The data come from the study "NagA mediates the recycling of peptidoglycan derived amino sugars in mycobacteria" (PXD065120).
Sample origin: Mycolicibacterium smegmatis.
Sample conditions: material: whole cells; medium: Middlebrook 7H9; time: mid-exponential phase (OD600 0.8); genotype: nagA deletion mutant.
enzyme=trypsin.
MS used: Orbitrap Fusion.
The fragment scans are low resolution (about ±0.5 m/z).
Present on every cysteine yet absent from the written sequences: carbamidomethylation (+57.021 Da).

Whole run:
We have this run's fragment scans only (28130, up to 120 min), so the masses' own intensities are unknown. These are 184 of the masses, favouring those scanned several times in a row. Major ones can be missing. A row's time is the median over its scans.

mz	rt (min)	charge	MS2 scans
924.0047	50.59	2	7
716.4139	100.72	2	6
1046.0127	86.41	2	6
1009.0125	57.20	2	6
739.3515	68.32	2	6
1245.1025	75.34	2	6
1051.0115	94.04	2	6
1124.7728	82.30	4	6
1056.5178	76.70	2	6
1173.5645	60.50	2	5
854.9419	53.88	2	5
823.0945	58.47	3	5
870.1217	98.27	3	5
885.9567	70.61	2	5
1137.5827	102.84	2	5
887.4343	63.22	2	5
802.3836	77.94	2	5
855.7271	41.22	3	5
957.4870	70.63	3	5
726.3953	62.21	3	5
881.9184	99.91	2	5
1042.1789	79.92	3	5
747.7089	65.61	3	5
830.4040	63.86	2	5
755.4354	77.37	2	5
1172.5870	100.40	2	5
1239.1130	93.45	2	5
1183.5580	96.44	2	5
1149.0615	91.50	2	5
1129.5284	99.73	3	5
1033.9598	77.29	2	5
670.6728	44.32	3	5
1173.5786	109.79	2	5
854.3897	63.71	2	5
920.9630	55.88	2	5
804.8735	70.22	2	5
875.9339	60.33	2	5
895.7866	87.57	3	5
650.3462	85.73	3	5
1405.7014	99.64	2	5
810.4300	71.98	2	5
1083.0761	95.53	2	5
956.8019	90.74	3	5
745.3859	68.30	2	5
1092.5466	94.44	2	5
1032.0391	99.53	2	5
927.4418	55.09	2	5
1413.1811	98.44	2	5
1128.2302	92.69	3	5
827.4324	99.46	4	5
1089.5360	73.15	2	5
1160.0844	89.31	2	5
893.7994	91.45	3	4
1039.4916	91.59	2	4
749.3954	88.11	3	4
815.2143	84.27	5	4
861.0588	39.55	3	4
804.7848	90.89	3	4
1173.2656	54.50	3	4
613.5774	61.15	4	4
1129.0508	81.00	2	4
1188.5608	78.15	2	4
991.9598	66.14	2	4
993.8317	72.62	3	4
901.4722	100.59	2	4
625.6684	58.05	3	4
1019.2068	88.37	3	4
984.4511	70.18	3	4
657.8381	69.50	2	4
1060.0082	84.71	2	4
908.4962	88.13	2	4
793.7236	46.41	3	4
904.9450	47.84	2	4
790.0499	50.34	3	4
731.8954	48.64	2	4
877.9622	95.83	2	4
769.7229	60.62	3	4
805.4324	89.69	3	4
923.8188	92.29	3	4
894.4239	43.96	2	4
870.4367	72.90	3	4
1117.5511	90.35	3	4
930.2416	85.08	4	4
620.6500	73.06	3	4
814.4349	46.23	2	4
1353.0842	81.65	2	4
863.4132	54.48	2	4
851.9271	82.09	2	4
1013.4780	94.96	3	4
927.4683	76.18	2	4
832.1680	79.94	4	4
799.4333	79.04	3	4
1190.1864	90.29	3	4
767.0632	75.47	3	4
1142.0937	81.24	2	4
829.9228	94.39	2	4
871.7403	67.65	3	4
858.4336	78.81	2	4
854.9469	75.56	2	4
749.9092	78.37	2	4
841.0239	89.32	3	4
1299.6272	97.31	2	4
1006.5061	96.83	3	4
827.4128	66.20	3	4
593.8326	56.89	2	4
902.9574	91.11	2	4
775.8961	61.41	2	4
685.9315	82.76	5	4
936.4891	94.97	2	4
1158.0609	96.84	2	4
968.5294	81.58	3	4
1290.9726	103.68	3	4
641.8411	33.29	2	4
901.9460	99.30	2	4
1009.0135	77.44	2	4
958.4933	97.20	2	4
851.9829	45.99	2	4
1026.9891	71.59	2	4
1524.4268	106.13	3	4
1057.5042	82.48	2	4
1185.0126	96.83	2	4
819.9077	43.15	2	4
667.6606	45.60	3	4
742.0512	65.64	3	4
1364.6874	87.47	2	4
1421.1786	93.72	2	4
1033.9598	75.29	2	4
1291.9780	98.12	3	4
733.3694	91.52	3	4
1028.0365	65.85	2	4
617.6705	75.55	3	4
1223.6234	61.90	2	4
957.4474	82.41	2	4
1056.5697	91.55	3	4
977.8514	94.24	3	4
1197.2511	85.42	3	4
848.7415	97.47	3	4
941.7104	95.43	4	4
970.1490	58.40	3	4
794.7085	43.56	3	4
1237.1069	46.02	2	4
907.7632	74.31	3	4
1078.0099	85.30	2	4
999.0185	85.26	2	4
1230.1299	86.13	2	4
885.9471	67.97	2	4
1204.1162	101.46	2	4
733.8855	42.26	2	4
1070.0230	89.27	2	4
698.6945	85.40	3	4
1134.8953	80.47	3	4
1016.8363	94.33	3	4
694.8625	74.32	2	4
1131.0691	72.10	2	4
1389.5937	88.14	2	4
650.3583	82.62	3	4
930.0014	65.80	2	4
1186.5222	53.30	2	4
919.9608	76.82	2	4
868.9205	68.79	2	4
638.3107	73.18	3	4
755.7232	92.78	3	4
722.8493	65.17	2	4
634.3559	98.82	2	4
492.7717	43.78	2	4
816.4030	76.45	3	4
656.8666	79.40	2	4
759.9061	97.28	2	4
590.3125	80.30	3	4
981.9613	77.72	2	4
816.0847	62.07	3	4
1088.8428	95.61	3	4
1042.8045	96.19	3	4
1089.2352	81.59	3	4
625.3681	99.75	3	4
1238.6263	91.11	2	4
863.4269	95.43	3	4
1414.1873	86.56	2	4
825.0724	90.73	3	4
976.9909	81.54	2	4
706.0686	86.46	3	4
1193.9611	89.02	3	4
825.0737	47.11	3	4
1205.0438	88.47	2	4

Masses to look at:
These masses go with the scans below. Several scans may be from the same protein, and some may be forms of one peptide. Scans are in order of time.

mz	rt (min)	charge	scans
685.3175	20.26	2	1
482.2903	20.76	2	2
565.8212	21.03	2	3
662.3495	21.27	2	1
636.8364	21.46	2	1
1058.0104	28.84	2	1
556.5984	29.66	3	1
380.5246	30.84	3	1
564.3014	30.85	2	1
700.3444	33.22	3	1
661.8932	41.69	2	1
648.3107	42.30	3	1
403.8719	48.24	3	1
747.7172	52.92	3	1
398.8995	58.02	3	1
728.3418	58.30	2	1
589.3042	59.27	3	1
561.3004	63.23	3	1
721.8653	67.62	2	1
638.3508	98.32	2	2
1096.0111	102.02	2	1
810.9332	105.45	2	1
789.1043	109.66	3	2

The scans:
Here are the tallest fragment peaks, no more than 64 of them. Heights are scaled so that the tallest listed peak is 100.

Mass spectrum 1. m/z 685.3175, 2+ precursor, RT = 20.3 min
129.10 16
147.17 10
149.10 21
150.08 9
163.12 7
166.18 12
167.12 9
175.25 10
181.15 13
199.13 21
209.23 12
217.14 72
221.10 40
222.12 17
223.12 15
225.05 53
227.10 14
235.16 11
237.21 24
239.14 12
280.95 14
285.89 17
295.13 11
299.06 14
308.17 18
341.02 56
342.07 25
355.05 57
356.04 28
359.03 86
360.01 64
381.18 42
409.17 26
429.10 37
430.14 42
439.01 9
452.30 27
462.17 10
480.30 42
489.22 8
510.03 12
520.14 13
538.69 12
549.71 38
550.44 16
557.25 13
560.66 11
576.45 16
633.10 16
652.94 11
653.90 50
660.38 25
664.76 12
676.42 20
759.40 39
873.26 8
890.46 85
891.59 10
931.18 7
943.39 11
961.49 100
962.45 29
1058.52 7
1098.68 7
Interpretation: GDVHAMVSSSSHR - 0.99
Protein: SnoaL-like domain-containing protein (MSMEI_2826, I7FCP2)
Identified fragments: 961.49 y9, 890.46 y8, 480.30 b5, 759.40 y7, 549.71 y10++, 962.45 y9 13C, 452.30 a5, 409.17 b4, 660.38 y6, 676.42 precursor-H2O++, 891.59 y8 13C, 462.17 b5-H2O, 175.25 y1, 1098.68 y10, 1058.52 b11

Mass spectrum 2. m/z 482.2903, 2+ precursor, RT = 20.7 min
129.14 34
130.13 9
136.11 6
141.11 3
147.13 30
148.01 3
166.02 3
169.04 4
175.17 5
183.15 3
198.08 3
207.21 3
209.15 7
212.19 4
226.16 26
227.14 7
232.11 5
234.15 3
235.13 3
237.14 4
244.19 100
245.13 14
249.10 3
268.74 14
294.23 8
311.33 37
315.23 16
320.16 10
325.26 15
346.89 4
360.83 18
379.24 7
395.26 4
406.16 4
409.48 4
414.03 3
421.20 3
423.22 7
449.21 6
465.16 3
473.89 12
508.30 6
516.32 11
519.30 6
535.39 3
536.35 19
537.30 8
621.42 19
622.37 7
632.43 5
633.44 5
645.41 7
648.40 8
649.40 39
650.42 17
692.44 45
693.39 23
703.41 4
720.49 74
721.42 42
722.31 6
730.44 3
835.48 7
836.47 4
Interpretation: HRELIAPK - 0.99
Protein: Putative aminotransferase MSMEG_6286/MSMEI_6121 (MSMEG_6286, A0R5R7)
Identified fragments: 244.19 y2, 720.49 b6, 721.42 b6 13C, 649.40 b5, 129.14 y1-H2O, 147.13 y1, 226.16 y2-H2O, 536.35 b4, 621.42 a5, 360.83 b6++, 650.42 b5 13C, 315.23 y3, 325.26 b5++, 268.74 b4++, 537.30 b4 13C, 294.23 b2, 423.22 b3, 519.30 b4-NH3, 508.30 a4, 632.43 b5-NH3, 395.26 a3, 703.41 b6-NH3, 406.16 b3-NH3

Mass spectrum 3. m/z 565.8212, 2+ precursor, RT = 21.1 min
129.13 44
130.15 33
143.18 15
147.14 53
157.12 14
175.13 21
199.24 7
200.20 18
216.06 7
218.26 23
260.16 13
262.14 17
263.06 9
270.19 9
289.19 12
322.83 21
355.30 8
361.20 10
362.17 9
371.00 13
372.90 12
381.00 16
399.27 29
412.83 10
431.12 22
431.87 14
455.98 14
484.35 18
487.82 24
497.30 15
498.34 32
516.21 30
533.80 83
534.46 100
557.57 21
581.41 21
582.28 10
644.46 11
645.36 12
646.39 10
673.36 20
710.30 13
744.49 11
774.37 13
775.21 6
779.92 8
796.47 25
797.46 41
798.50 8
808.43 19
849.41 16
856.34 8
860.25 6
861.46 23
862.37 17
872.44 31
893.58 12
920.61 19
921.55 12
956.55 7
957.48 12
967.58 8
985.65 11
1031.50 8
Interpretation: RLVQM[Oxidation]PTAAK - 0.99
Protein: Putative aminotransferase MSMEG_6286/MSMEI_6121 (MSMEG_6286, A0R5R7)
Identified fragments: 147.14 y1, 129.13 a1 or y1-H2O, 487.82 y9++, 861.46 y8, 218.26 y2, 200.20 y2-H2O, 497.30 b4, 957.48 y9-NH3, 289.19 y3, 644.46 b5, 270.19 b2, 967.58 b9-NH3

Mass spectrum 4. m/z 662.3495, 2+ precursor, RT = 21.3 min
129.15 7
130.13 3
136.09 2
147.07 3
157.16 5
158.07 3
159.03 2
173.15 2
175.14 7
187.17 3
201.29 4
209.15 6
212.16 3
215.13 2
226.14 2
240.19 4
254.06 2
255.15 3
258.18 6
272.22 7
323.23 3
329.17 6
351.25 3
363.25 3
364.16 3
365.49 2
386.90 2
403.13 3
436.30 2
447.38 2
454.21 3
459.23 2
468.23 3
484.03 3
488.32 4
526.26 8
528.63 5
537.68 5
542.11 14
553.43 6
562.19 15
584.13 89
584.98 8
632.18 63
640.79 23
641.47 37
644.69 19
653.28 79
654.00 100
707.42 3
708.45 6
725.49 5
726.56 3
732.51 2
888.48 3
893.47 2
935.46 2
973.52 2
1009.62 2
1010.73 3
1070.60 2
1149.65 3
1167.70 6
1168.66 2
Interpretation: RPPHELYAQGR - 0.99
Protein: FAD-dependent pyridine nucleotide-disulfide oxidoreductase (MSMEI_0652, I7FDY6)
Identified fragments: 584.13 y10++, 653.28 precursor-H2O++, 175.14 y1, 129.15 a1, 1167.70 y10, 157.16 y1-H2O, 488.32 b4, 707.42 y6, 323.23 a3, 351.25 b3, 254.06 b2, 226.14 a2, 1070.60 y9, 215.13 y2-NH3, 136.09 Imm-Y, 1168.66 y10 13C, 893.47 b7, 973.52 y8

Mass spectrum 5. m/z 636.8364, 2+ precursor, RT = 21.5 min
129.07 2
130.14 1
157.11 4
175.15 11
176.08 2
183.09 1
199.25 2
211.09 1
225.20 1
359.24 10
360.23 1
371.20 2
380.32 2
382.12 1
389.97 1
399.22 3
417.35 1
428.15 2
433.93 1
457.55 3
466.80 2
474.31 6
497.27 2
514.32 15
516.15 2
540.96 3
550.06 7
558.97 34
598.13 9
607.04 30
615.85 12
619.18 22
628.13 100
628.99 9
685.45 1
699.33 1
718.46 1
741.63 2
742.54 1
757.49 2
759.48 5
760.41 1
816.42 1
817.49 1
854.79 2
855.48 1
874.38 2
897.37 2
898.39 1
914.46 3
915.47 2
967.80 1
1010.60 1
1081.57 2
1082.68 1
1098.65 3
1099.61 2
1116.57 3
Interpretation: RLEDERDIAR - 0.99
Protein: SnoaL-like domain-containing protein (MSMEI_2826, I7FCP2)
Identified fragments: 628.13 precursor-H2O++, 558.97 y9++, 514.32 b4, 175.15 y1, 359.24 y3, 474.31 y4, 759.48 y6, 157.11 y1-H2O, 1116.57 y9, 399.22 b3, 914.46 b7, 874.38 y7, 897.37 b7-NH3, 915.47 b7 13C, 760.41 y6 13C, 360.23 y3 13C, 898.39 b7-NH3 13C

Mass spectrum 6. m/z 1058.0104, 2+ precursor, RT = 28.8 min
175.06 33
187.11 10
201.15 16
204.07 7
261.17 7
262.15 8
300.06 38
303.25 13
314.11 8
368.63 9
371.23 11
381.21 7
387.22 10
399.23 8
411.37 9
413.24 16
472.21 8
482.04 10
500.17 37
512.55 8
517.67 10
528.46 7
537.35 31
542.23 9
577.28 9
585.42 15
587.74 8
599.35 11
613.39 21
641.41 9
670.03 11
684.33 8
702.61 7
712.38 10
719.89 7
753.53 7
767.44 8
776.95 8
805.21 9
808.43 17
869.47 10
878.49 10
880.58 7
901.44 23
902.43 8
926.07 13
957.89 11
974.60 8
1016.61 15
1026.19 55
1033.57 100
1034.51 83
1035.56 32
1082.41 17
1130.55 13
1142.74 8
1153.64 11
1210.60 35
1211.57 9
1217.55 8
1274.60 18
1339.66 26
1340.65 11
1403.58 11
Interpretation: AEIGELVEGSGGGSSTM[Oxidation]PHKR - 0.99
Protein: 3-carboxy-cis,cis-muconate cycloisomerase (MSMEI_2541, I7G8W1)
Identified fragments: 500.17 b5, 175.06 y1, 537.35 y4, 901.44 y18++, 613.39 b6, 1274.60 y13, 808.43 y16++, 201.15 b2, 585.42 a6, 1016.61 y9, 1130.55 y11, 303.25 y2, 1403.58 y14, 371.23 b4, 712.38 b7, 314.11 b3, 684.33 y5, 472.21 a5, 1217.55 y12, 767.44 y6-H2O, 528.46 y10-H2O++, 702.61 y14++, 880.58 b9-H2O

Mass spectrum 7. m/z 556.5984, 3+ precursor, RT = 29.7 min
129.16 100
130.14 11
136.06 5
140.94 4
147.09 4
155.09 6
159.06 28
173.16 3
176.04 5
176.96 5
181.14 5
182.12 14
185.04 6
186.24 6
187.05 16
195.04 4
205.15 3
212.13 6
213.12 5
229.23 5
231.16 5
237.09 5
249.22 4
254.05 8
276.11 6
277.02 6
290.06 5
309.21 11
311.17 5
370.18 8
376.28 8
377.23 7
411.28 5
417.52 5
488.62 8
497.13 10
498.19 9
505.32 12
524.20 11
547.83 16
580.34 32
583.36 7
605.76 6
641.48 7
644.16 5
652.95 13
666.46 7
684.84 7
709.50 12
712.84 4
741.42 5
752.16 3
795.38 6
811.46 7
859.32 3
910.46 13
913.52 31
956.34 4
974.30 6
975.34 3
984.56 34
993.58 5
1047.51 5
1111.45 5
Interpretation: DALSAVHDEM[Oxidation]ATHVR - 0.99
Protein: 3-carboxy-cis,cis-muconate cycloisomerase (MSMEI_2541, I7G8W1)
Identified fragments: 159.06 a2, 187.05 b2, 641.48 y11++, 684.84 y12++, 583.36 y5, 974.30 y8, 605.76 y10++, 741.42 y13++, 411.28 y3, 1111.45 y9, 975.34 y8 13C, 859.32 y7

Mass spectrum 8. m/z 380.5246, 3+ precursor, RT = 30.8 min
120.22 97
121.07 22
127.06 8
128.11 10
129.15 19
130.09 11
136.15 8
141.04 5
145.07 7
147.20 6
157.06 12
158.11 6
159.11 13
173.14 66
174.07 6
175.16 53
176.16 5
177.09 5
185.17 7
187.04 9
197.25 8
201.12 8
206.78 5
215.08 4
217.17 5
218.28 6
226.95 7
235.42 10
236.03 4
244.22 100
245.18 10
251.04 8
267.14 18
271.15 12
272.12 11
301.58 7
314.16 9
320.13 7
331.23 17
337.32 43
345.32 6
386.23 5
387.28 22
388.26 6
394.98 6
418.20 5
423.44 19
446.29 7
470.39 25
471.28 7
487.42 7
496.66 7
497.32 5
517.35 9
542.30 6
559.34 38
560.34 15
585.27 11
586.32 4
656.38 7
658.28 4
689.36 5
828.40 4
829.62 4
Interpretation: FFGDADGVRR - 0.99
Protein: Putative aminotransferase MSMEG_6286/MSMEI_6121 (MSMEG_6286, A0R5R7)
Identified fragments: 244.22 y4++, 120.22 Imm-F, 175.16 y1, 337.32 y6++, 423.44 y8++, 267.14 a2, 331.23 y2, 157.06 y1-H2O, 585.27 y5-NH3, 314.16 y2-NH3, 301.58 y5++, 496.66 y9++, 487.42 y4, 394.98 y7++, 586.32 y5-NH3 13C

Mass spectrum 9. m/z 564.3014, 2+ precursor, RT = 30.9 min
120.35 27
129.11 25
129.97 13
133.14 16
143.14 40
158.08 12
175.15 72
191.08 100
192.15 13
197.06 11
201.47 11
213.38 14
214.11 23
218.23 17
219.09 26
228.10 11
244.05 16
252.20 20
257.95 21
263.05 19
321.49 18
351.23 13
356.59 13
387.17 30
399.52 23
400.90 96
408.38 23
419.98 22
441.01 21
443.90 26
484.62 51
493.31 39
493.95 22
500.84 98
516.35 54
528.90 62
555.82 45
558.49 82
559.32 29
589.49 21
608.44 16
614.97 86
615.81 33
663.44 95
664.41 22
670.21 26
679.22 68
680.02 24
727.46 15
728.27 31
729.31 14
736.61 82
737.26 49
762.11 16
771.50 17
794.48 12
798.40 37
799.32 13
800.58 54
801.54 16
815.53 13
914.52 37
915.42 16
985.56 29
Interpretation: AAANHFELVR - 0.99
Protein: SnoaL-like domain-containing protein (MSMEI_2826, I7FCP2)
Identified fragments: 400.90 y6++, 663.44 y5, 175.15 y1, 528.90 y9++, 516.35 y4, 800.58 y6, 143.14 b2, 493.31 y8++, 914.52 y7, 387.17 y3, 985.56 y8, 214.11 b3, 664.41 y5 13C, 801.54 y6 13C, 915.42 y7 13C, 158.08 y1-NH3

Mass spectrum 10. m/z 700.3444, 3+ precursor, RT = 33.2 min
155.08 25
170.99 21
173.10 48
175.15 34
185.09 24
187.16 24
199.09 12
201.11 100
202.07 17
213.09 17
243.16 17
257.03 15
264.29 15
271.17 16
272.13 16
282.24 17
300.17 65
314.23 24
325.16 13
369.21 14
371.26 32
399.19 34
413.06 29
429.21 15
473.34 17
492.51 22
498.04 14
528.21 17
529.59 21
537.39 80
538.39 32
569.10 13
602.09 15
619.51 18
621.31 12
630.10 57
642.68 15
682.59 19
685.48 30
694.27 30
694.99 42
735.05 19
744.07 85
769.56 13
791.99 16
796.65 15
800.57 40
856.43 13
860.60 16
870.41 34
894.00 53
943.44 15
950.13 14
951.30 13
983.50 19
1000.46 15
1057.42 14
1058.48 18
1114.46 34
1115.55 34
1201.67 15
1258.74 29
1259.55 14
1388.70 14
Against scan 6, this peptide measures about 15.99 Da lighter. Recurring here: scan 6's b2, b3, b4, y1 and y4. Moved by the same mass, divided by the ion's charge: scan 6's y9 to 1000.46, y11 to 1114.46, y12 to 1201.67, y13 to 1258.74, y16++ to 800.57.
Interpretation: AEIGELVEGSGGGSSTMPHKR - 0.99
Protein: 3-carboxy-cis,cis-muconate cycloisomerase (MSMEI_2541, I7G8W1)
Identified fragments: 201.11 b2, 744.07 y15++, 537.39 y4, 630.10 y13++, 173.10 a2, 800.57 y16++, 175.15 y1, 1114.46 y11, 538.39 y4 13C, 371.26 b4, 685.48 y14-H2O++, 1258.74 y13, 314.23 b3, 529.59 y10++, 735.05 y15-H2O++, 983.50 y9-NH3, 642.68 b20+++, 1201.67 y12, 943.44 y8, 1000.46 y9, 950.13 y19++, 1057.42 y10, 1259.55 y13 13C, 856.43 y7, 769.56 y6

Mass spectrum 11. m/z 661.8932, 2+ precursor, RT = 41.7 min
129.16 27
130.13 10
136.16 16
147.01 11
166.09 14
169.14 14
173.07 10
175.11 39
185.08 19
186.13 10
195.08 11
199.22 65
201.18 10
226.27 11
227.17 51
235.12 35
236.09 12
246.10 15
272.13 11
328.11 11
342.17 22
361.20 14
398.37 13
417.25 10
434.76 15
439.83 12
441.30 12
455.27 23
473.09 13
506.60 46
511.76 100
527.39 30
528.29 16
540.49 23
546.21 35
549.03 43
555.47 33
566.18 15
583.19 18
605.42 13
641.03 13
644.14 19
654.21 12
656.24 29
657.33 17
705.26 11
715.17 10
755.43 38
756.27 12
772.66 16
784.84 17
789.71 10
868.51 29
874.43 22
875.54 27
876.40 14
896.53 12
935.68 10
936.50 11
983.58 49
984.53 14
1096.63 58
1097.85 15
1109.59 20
Interpretation: ILLDLVESHRK - 0.99
Protein: 3-carboxy-cis,cis-muconate cycloisomerase (MSMEI_2541, I7G8W1)
Identified fragments: 199.22 a2, 1096.63 y9, 227.17 b2, 983.58 y8, 549.03 y9++, 755.43 y6, 527.39 y4, 868.51 y7, 656.24 y5, 129.16 y1-H2O, 455.27 b4, 657.33 y5 13C, 434.76 y7++, 984.53 y8 13C, 605.42 y10++, 756.27 y6 13C, 147.01 y1

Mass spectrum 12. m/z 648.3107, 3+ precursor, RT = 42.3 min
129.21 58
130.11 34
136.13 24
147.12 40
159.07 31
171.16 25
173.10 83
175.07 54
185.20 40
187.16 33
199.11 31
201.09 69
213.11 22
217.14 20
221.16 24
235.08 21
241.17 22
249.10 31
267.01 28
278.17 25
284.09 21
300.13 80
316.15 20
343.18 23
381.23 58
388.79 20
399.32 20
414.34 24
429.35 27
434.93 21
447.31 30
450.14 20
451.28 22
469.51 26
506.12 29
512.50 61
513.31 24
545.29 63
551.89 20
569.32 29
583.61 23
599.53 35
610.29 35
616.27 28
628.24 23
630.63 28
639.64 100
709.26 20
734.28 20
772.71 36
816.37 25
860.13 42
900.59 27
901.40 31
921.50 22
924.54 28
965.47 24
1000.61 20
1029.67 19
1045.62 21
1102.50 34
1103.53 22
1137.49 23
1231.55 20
Against scan 10, this peptide measures about 156.10 Da lighter. Recurring here: scan 10's b2. Moved by the same mass, divided by the ion's charge: that scan's y4 to 381.23 (y3 here), y10 to 901.40 (y9 here), y10++ to 451.28 (y9++ here), y12 to 1045.62 (y11 here), y13 to 1102.50 (y12 here).
Interpretation: AEIGELVEGSGGGSSTMPHK - 0.90
Protein: 3-carboxy-cis,cis-muconate cycloisomerase (MSMEI_2541, I7G8W1)
Identified fragments: 173.10 a2, 201.09 b2, 381.23 y3, 147.12 y1, 1102.50 y12, 901.40 y9, 616.27 y13++, 343.18 a4 or y11-H2O+++, 1103.53 y12 13C, 451.28 y9++, 284.09 y2, 1045.62 y11, 551.89 y12++, 1231.55 y13

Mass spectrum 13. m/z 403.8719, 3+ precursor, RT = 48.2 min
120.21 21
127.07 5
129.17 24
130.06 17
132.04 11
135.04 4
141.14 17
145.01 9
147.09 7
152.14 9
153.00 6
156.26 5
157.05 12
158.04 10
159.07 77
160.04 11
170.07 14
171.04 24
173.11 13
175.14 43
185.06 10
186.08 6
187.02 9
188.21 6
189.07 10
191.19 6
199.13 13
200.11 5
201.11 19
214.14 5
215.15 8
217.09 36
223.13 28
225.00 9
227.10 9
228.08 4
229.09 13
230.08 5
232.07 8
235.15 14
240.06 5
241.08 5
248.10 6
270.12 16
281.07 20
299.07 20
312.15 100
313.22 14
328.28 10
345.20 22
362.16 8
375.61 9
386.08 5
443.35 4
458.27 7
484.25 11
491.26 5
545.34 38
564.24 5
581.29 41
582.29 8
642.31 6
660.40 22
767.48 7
Interpretation: TDLLWPGDHR - 0.99
Protein: 3-carboxy-cis,cis-muconate cycloisomerase (MSMEI_2541, I7G8W1)
Identified fragments: 312.15 y2, 159.07 Imm-W, 175.14 y1, 581.29 y5, 217.09 b2, 199.13 b2-H2O, 484.25 y4, 189.07 a2, 582.29 y5 13C, 767.48 y6, 214.14 y3++, 443.35 b4

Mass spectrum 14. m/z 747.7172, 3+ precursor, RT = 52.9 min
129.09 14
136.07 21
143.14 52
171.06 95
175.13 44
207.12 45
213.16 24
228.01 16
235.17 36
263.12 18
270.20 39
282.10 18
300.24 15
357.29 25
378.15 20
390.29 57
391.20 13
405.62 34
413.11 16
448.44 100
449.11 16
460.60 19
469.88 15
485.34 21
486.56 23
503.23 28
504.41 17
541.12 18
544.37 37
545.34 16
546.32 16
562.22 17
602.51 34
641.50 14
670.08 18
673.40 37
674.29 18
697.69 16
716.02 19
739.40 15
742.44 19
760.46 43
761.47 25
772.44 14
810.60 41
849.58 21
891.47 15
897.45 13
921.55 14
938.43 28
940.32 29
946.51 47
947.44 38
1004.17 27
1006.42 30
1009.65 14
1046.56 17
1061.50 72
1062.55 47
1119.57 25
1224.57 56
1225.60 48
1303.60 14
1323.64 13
Interpretation: SFQSLGRDDLLAQHELQQR - 0.99
Protein: Putative aminotransferase MSMEG_6286/MSMEI_6121 (MSMEG_6286, A0R5R7)
Identified fragments: 207.12 a2, 175.13 y1, 810.60 y6, 673.40 y5, 544.37 y4, 235.17 b2, 1006.42 b9, 940.32 y16++, 938.43 y7, 1004.17 y17++, 1119.57 b10, 849.58 b15++, 674.29 y5 13C, 670.08 y17+++, 562.22 y9++, 546.32 b5-NH3, 469.88 y7++, 891.47 b8, 921.55 y7-NH3, 1009.65 y8, 1303.60 b12

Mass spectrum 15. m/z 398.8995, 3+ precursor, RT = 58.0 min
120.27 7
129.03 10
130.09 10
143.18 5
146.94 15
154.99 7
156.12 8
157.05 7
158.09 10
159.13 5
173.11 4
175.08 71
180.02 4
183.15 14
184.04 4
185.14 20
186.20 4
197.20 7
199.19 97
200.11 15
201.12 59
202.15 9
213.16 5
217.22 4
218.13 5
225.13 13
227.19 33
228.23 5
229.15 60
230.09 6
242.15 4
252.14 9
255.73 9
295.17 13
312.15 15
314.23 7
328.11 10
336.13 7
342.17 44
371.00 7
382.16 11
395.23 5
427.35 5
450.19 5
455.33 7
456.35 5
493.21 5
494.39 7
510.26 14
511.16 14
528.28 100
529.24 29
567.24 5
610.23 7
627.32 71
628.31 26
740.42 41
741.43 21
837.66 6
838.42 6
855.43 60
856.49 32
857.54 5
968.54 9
Relative to scan 11, this peptide measures about 128.10 Da lighter. Shared peaks include scan 11's b2 and b4. Shifted by that mass: scan 11's y5 to 528.28 (y4 here), y6 to 627.32 (y5 here), y7 to 740.42 (y6 here), y8 to 855.43 (y7 here), y9 to 968.54 (y8 here).
Interpretation: ILLDLVESHR - 0.99
Protein: 3-carboxy-cis,cis-muconate cycloisomerase (MSMEI_2541, I7G8W1)
Identified fragments: 528.28 y4, 199.19 a2, 175.08 y1, 627.32 y5, 855.43 y7, 740.42 y6, 227.19 b2, 856.49 y7 13C, 529.24 y4 13C, 628.31 y5 13C, 741.43 y6 13C, 312.15 y2, 511.16 b9++ or y4-NH3, 510.26 y4-H2O, 295.17 y2-NH3, 382.16 y3-NH3, 158.09 y1-NH3, 968.54 y8, 314.23 y5++, 455.33 b4

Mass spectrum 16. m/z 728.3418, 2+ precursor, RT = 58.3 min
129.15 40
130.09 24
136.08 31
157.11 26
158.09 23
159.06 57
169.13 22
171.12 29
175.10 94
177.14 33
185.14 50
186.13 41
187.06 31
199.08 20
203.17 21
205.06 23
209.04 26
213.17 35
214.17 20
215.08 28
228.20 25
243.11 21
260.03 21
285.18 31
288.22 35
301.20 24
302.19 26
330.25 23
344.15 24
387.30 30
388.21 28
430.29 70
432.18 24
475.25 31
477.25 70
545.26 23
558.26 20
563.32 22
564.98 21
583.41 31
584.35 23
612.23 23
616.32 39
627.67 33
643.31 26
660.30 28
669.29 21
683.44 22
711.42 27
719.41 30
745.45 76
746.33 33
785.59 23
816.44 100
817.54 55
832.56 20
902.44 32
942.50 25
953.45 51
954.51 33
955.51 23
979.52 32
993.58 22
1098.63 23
Interpretation: SDGGWHAEWAALR - 0.99
Protein: 3-carboxy-cis,cis-muconate cycloisomerase (MSMEI_2541, I7G8W1)
Identified fragments: 816.44 y7, 175.10 y1 or a2, 745.45 y6, 430.29 y4, 477.25 y8++, 159.06 Imm-W, 817.54 y7 13C, 953.45 y8, 185.14 b2-H2O, 616.32 y5, 288.22 y2, 954.51 y8 13C, 746.33 y6 13C, 719.41 precursor-H2O++, 711.42 b7, 157.11 y1-H2O, 612.23 a6, 260.03 b3, 203.17 b2

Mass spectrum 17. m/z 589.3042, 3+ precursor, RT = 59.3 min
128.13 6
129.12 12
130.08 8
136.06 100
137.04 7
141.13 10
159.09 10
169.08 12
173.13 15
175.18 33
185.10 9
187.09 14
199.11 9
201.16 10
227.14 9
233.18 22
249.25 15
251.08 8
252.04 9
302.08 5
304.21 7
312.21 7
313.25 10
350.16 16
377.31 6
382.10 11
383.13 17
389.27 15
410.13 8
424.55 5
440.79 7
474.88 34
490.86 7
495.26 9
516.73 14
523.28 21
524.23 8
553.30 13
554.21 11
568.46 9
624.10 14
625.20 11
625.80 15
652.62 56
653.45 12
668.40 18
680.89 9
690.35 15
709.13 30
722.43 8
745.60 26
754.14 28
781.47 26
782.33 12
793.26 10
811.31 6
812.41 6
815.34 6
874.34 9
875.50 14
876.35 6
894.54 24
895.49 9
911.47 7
Interpretation: ADYLGASGHLIDAVAHR - 0.99
Protein: 3-carboxy-cis,cis-muconate cycloisomerase (MSMEI_2541, I7G8W1)
Identified fragments: 136.06 Imm-Y, 652.62 y13++, 175.18 y1, 709.13 y14++, 781.47 y7, 894.54 y8, 668.40 y6, 383.13 y3, 350.16 b3, 187.09 b2, 624.10 y12++, 553.30 y5, 782.33 y7 13C, 169.08 b2-H2O, 159.09 a2, 895.49 y8 13C, 312.21 y2

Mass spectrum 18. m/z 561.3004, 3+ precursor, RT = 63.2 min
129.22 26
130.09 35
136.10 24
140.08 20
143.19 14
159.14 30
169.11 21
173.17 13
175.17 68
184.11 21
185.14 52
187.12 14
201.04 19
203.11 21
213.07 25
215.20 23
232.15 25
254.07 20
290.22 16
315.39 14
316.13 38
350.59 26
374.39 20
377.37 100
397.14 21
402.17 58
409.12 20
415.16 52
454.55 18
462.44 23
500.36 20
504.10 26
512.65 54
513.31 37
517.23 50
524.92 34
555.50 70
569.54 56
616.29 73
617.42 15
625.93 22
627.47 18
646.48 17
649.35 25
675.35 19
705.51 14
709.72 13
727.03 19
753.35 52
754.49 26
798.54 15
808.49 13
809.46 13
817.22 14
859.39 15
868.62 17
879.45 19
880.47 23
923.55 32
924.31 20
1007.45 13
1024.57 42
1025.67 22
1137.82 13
Interpretation: QTSDLLTGLHVDVQR - 0.99
Protein: 3-carboxy-cis,cis-muconate cycloisomerase (MSMEI_2541, I7G8W1)
Identified fragments: 377.37 y6++, 616.29 y5, 555.50 precursor-H2O+++, 175.17 y1, 402.17 y3, 569.54 y10++, 512.65 y9++, 753.35 y6, 415.16 b4-NH3, 517.23 y4, 1024.57 y9, 524.92 b10-H2O++, 923.55 y8, 159.14 b3++, 213.07 b2-NH3, 462.44 y8++, 1025.67 y9 13C, 625.93 y11++, 409.12 b8++, 727.03 y13++, 617.42 y5 13C, 1007.45 y9-NH3

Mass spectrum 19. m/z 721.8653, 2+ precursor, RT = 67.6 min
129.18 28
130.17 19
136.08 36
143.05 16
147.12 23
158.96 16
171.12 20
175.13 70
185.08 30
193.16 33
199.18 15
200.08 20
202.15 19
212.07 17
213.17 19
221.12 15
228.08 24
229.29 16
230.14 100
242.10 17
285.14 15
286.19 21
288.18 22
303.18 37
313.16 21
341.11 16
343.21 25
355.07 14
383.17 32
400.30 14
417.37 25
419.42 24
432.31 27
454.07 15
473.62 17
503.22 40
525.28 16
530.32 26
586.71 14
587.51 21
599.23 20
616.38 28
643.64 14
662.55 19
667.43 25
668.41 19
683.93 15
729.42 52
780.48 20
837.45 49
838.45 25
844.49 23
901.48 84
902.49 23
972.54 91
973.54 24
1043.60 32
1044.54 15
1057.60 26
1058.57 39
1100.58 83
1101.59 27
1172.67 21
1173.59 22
Interpretation: DNLGAAGDLLAEQR - 0.99
Protein: 3-carboxy-cis,cis-muconate cycloisomerase (MSMEI_2541, I7G8W1)
Identified fragments: 230.14 b2, 972.54 y9, 901.48 y8, 1100.58 y11, 175.13 y1, 729.42 y6, 503.22 y4, 303.18 y2, 1043.60 y10, 383.17 b4-NH3, 616.38 y5, 432.31 y3, 1101.59 y11 13C, 343.21 b3, 973.54 y9 13C, 844.49 y7, 902.49 y8 13C, 286.19 y2-NH3, 599.23 b7, 202.15 a2, 212.07 b2-H2O, 525.28 b6-NH3, 1044.54 y10 13C, 285.14 y2-H2O, 400.30 b4

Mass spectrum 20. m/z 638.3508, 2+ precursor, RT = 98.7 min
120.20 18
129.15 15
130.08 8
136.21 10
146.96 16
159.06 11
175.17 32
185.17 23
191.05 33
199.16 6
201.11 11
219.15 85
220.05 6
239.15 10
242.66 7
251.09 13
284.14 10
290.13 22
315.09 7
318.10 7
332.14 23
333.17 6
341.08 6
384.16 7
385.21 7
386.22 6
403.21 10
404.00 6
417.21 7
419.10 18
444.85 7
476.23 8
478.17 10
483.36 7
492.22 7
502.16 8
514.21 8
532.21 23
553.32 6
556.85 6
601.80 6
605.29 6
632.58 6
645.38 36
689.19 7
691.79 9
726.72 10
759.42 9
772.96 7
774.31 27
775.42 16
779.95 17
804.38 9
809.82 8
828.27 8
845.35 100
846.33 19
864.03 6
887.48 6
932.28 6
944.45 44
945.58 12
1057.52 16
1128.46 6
Interpretation: FALVAEILEDR - 0.99
Protein: Putative aminotransferase MSMEG_6286/MSMEI_6121 (MSMEG_6286, A0R5R7)
Identified fragments: 845.35 y7, 219.15 b2, 944.45 y8, 645.38 y5, 191.05 a2, 175.17 y1, 774.31 y6, 532.21 y4, 332.14 b3, 290.13 y2, 846.33 y7 13C, 419.10 y3, 775.42 y6 13C, 1057.52 y9, 945.58 y8 13C, 201.11 b2-H2O, 403.21 a4, 502.16 b5, 828.27 y7-NH3, 514.21 y4-H2O, 1128.46 y10

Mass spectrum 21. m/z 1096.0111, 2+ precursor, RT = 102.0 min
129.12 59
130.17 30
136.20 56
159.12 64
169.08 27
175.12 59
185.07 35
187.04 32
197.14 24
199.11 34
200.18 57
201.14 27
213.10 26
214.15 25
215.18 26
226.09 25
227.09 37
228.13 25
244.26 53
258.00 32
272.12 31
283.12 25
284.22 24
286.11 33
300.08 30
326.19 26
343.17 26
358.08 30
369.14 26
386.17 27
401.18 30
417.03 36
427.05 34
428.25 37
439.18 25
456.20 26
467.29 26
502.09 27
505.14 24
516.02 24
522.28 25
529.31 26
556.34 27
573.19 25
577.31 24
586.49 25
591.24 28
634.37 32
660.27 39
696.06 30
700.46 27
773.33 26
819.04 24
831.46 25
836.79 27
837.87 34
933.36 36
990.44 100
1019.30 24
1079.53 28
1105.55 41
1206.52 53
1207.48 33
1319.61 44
Interpretation: GWSDDVVLLTDGPSDLSSGDR - 0.98
Protein: FAD-dependent pyridine nucleotide-disulfide oxidoreductase (MSMEI_0652, I7FDY6)
Identified fragments: 990.44 y10, 159.12 Imm-W, 175.12 y1, 1206.52 y12, 1319.61 y13, 1105.55 y11, 660.27 b6, 428.25 b4-H2O, 933.36 y9, 1207.48 y12 13C, 634.37 y6, 226.09 b2-H2O

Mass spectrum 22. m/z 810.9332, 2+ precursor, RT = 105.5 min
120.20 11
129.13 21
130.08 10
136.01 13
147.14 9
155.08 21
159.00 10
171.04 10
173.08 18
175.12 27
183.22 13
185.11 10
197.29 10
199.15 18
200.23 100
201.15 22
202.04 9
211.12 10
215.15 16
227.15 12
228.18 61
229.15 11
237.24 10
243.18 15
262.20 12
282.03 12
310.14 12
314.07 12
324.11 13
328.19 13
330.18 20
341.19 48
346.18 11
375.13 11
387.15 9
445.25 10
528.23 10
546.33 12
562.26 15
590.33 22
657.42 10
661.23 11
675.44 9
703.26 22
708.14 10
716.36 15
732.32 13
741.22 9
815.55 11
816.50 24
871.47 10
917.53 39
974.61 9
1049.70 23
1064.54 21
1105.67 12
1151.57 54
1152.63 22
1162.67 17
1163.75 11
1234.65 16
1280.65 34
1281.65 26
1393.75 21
Interpretation: ESEILSFVVAGLSNR - 0.90
Protein: Two component transcriptional regulator, LuxR family (MSMEI_1458, I7G450)
Identified fragments: 175.12 y1, 1049.70 y10, 199.15 b2-H2O, 1162.67 y11, 716.36 y7, 328.19 b3-H2O, 546.33 y5, 346.18 b3, 1163.75 y11 13C, 120.20 Imm-F, 815.55 y8, 528.23 y5-H2O

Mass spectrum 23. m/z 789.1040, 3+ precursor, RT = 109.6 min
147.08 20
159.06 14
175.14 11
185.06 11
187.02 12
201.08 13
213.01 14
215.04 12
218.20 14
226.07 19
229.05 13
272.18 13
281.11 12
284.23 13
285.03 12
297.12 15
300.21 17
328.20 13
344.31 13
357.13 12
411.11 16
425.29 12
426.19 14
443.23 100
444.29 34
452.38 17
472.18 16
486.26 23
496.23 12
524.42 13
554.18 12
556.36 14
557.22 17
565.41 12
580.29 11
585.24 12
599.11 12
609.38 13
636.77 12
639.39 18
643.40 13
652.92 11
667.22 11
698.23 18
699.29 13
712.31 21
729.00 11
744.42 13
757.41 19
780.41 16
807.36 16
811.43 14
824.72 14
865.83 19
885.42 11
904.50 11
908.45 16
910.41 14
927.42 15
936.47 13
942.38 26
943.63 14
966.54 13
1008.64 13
Interpretation: AAVDEVLLVLDATIGQNSLPQAK - 0.99
Protein: Signal recognition particle receptor FtsY (ftsY, I7G6I1)
Identified fragments: 443.23 y4, 444.29 y4 13C, 942.38 y9, 486.26 b5, 712.31 b14++, 147.08 y1, 757.41 y7, 910.41 b9, 811.43 b8, 556.36 y5, 426.19 y4-NH3, 218.20 y2, 328.20 y3-H2O, 201.08 y2-NH3, 643.40 y6, 357.13 b4, 585.24 b6, 885.42 y8

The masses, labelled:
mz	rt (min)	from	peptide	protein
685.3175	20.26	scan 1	GDVHAMVSSSSHR	SnoaL-like domain-containing protein (I7FCP2)
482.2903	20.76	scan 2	HRELIAPK	MSMEG_6286
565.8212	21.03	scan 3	RLVQM[Oxidation]PTAAK	MSMEG_6286
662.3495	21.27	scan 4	RPPHELYAQGR	FAD-dependent pyridine nucleotide-disulfide oxidoreductase (I7FDY6)
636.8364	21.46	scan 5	RLEDERDIAR	SnoaL-like domain-containing protein (I7FCP2)
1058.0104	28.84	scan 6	AEIGELVEGSGGGSSTM[Oxidation]PHKR	3-carboxy-cis,cis-muconate cycloisomerase (I7G8W1)
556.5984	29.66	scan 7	DALSAVHDEM[Oxidation]ATHVR	3-carboxy-cis,cis-muconate cycloisomerase (I7G8W1)
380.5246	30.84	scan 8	FFGDADGVRR	MSMEG_6286
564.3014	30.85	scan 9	AAANHFELVR	SnoaL-like domain-containing protein (I7FCP2)
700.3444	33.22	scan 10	AEIGELVEGSGGGSSTMPHKR	3-carboxy-cis,cis-muconate cycloisomerase (I7G8W1)
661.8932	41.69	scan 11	ILLDLVESHRK	3-carboxy-cis,cis-muconate cycloisomerase (I7G8W1)
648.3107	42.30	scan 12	AEIGELVEGSGGGSSTMPHK	3-carboxy-cis,cis-muconate cycloisomerase (I7G8W1)
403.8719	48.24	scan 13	TDLLWPGDHR	3-carboxy-cis,cis-muconate cycloisomerase (I7G8W1)
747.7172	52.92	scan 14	SFQSLGRDDLLAQHELQQR	MSMEG_6286
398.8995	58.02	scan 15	ILLDLVESHR	3-carboxy-cis,cis-muconate cycloisomerase (I7G8W1)
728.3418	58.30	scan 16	SDGGWHAEWAALR	3-carboxy-cis,cis-muconate cycloisomerase (I7G8W1)
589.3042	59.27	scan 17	ADYLGASGHLIDAVAHR	3-carboxy-cis,cis-muconate cycloisomerase (I7G8W1)
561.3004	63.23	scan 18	QTSDLLTGLHVDVQR	3-carboxy-cis,cis-muconate cycloisomerase (I7G8W1)
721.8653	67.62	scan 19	DNLGAAGDLLAEQR	3-carboxy-cis,cis-muconate cycloisomerase (I7G8W1)
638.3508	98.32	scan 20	FALVAEILEDR	MSMEG_6286
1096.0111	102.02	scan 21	GWSDDVVLLTDGPSDLSSGDR	FAD-dependent pyridine nucleotide-disulfide oxidoreductase (I7FDY6)
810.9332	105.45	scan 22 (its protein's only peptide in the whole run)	ESEILSFVVAGLSNR	Two component transcriptional regulator, LuxR family (I7G450) (rests on one peptide)
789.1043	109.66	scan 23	AAVDEVLLVLDATIGQNSLPQAK	ftsY

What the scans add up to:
- Scans 1, 5 and 9: 3 peptides of SnoaL-like domain-containing protein (MSMEI_2826, I7FCP2). These scans cover residues 39-48, 86-98 and 159-168 of its 206 residues.
- Scans 2, 3, 8, 14 and 20: 5 peptides of Putative aminotransferase MSMEG_6286/MSMEI_6121 (MSMEG_6286, A0R5R7). These scans cover residues 2-20, 204-213, 302-311 and 316-334 of its 428 residues.
- Scans 4 and 21: 2 peptides of FAD-dependent pyridine nucleotide-disulfide oxidoreductase (MSMEI_0652, I7FDY6). These scans cover residues 55-65 and 164-184 of its 313 residues.
- Scans 6, 7, 10, 11, 12, 13, 15, 16, 17, 18 and 19: 10 peptides of 3-carboxy-cis,cis-muconate cycloisomerase (MSMEI_2541, I7G8W1). These scans cover residues 2-11, 112-137, 255-275, 309-321, 333-347, 350-363 and 375-391 of its 400 residues.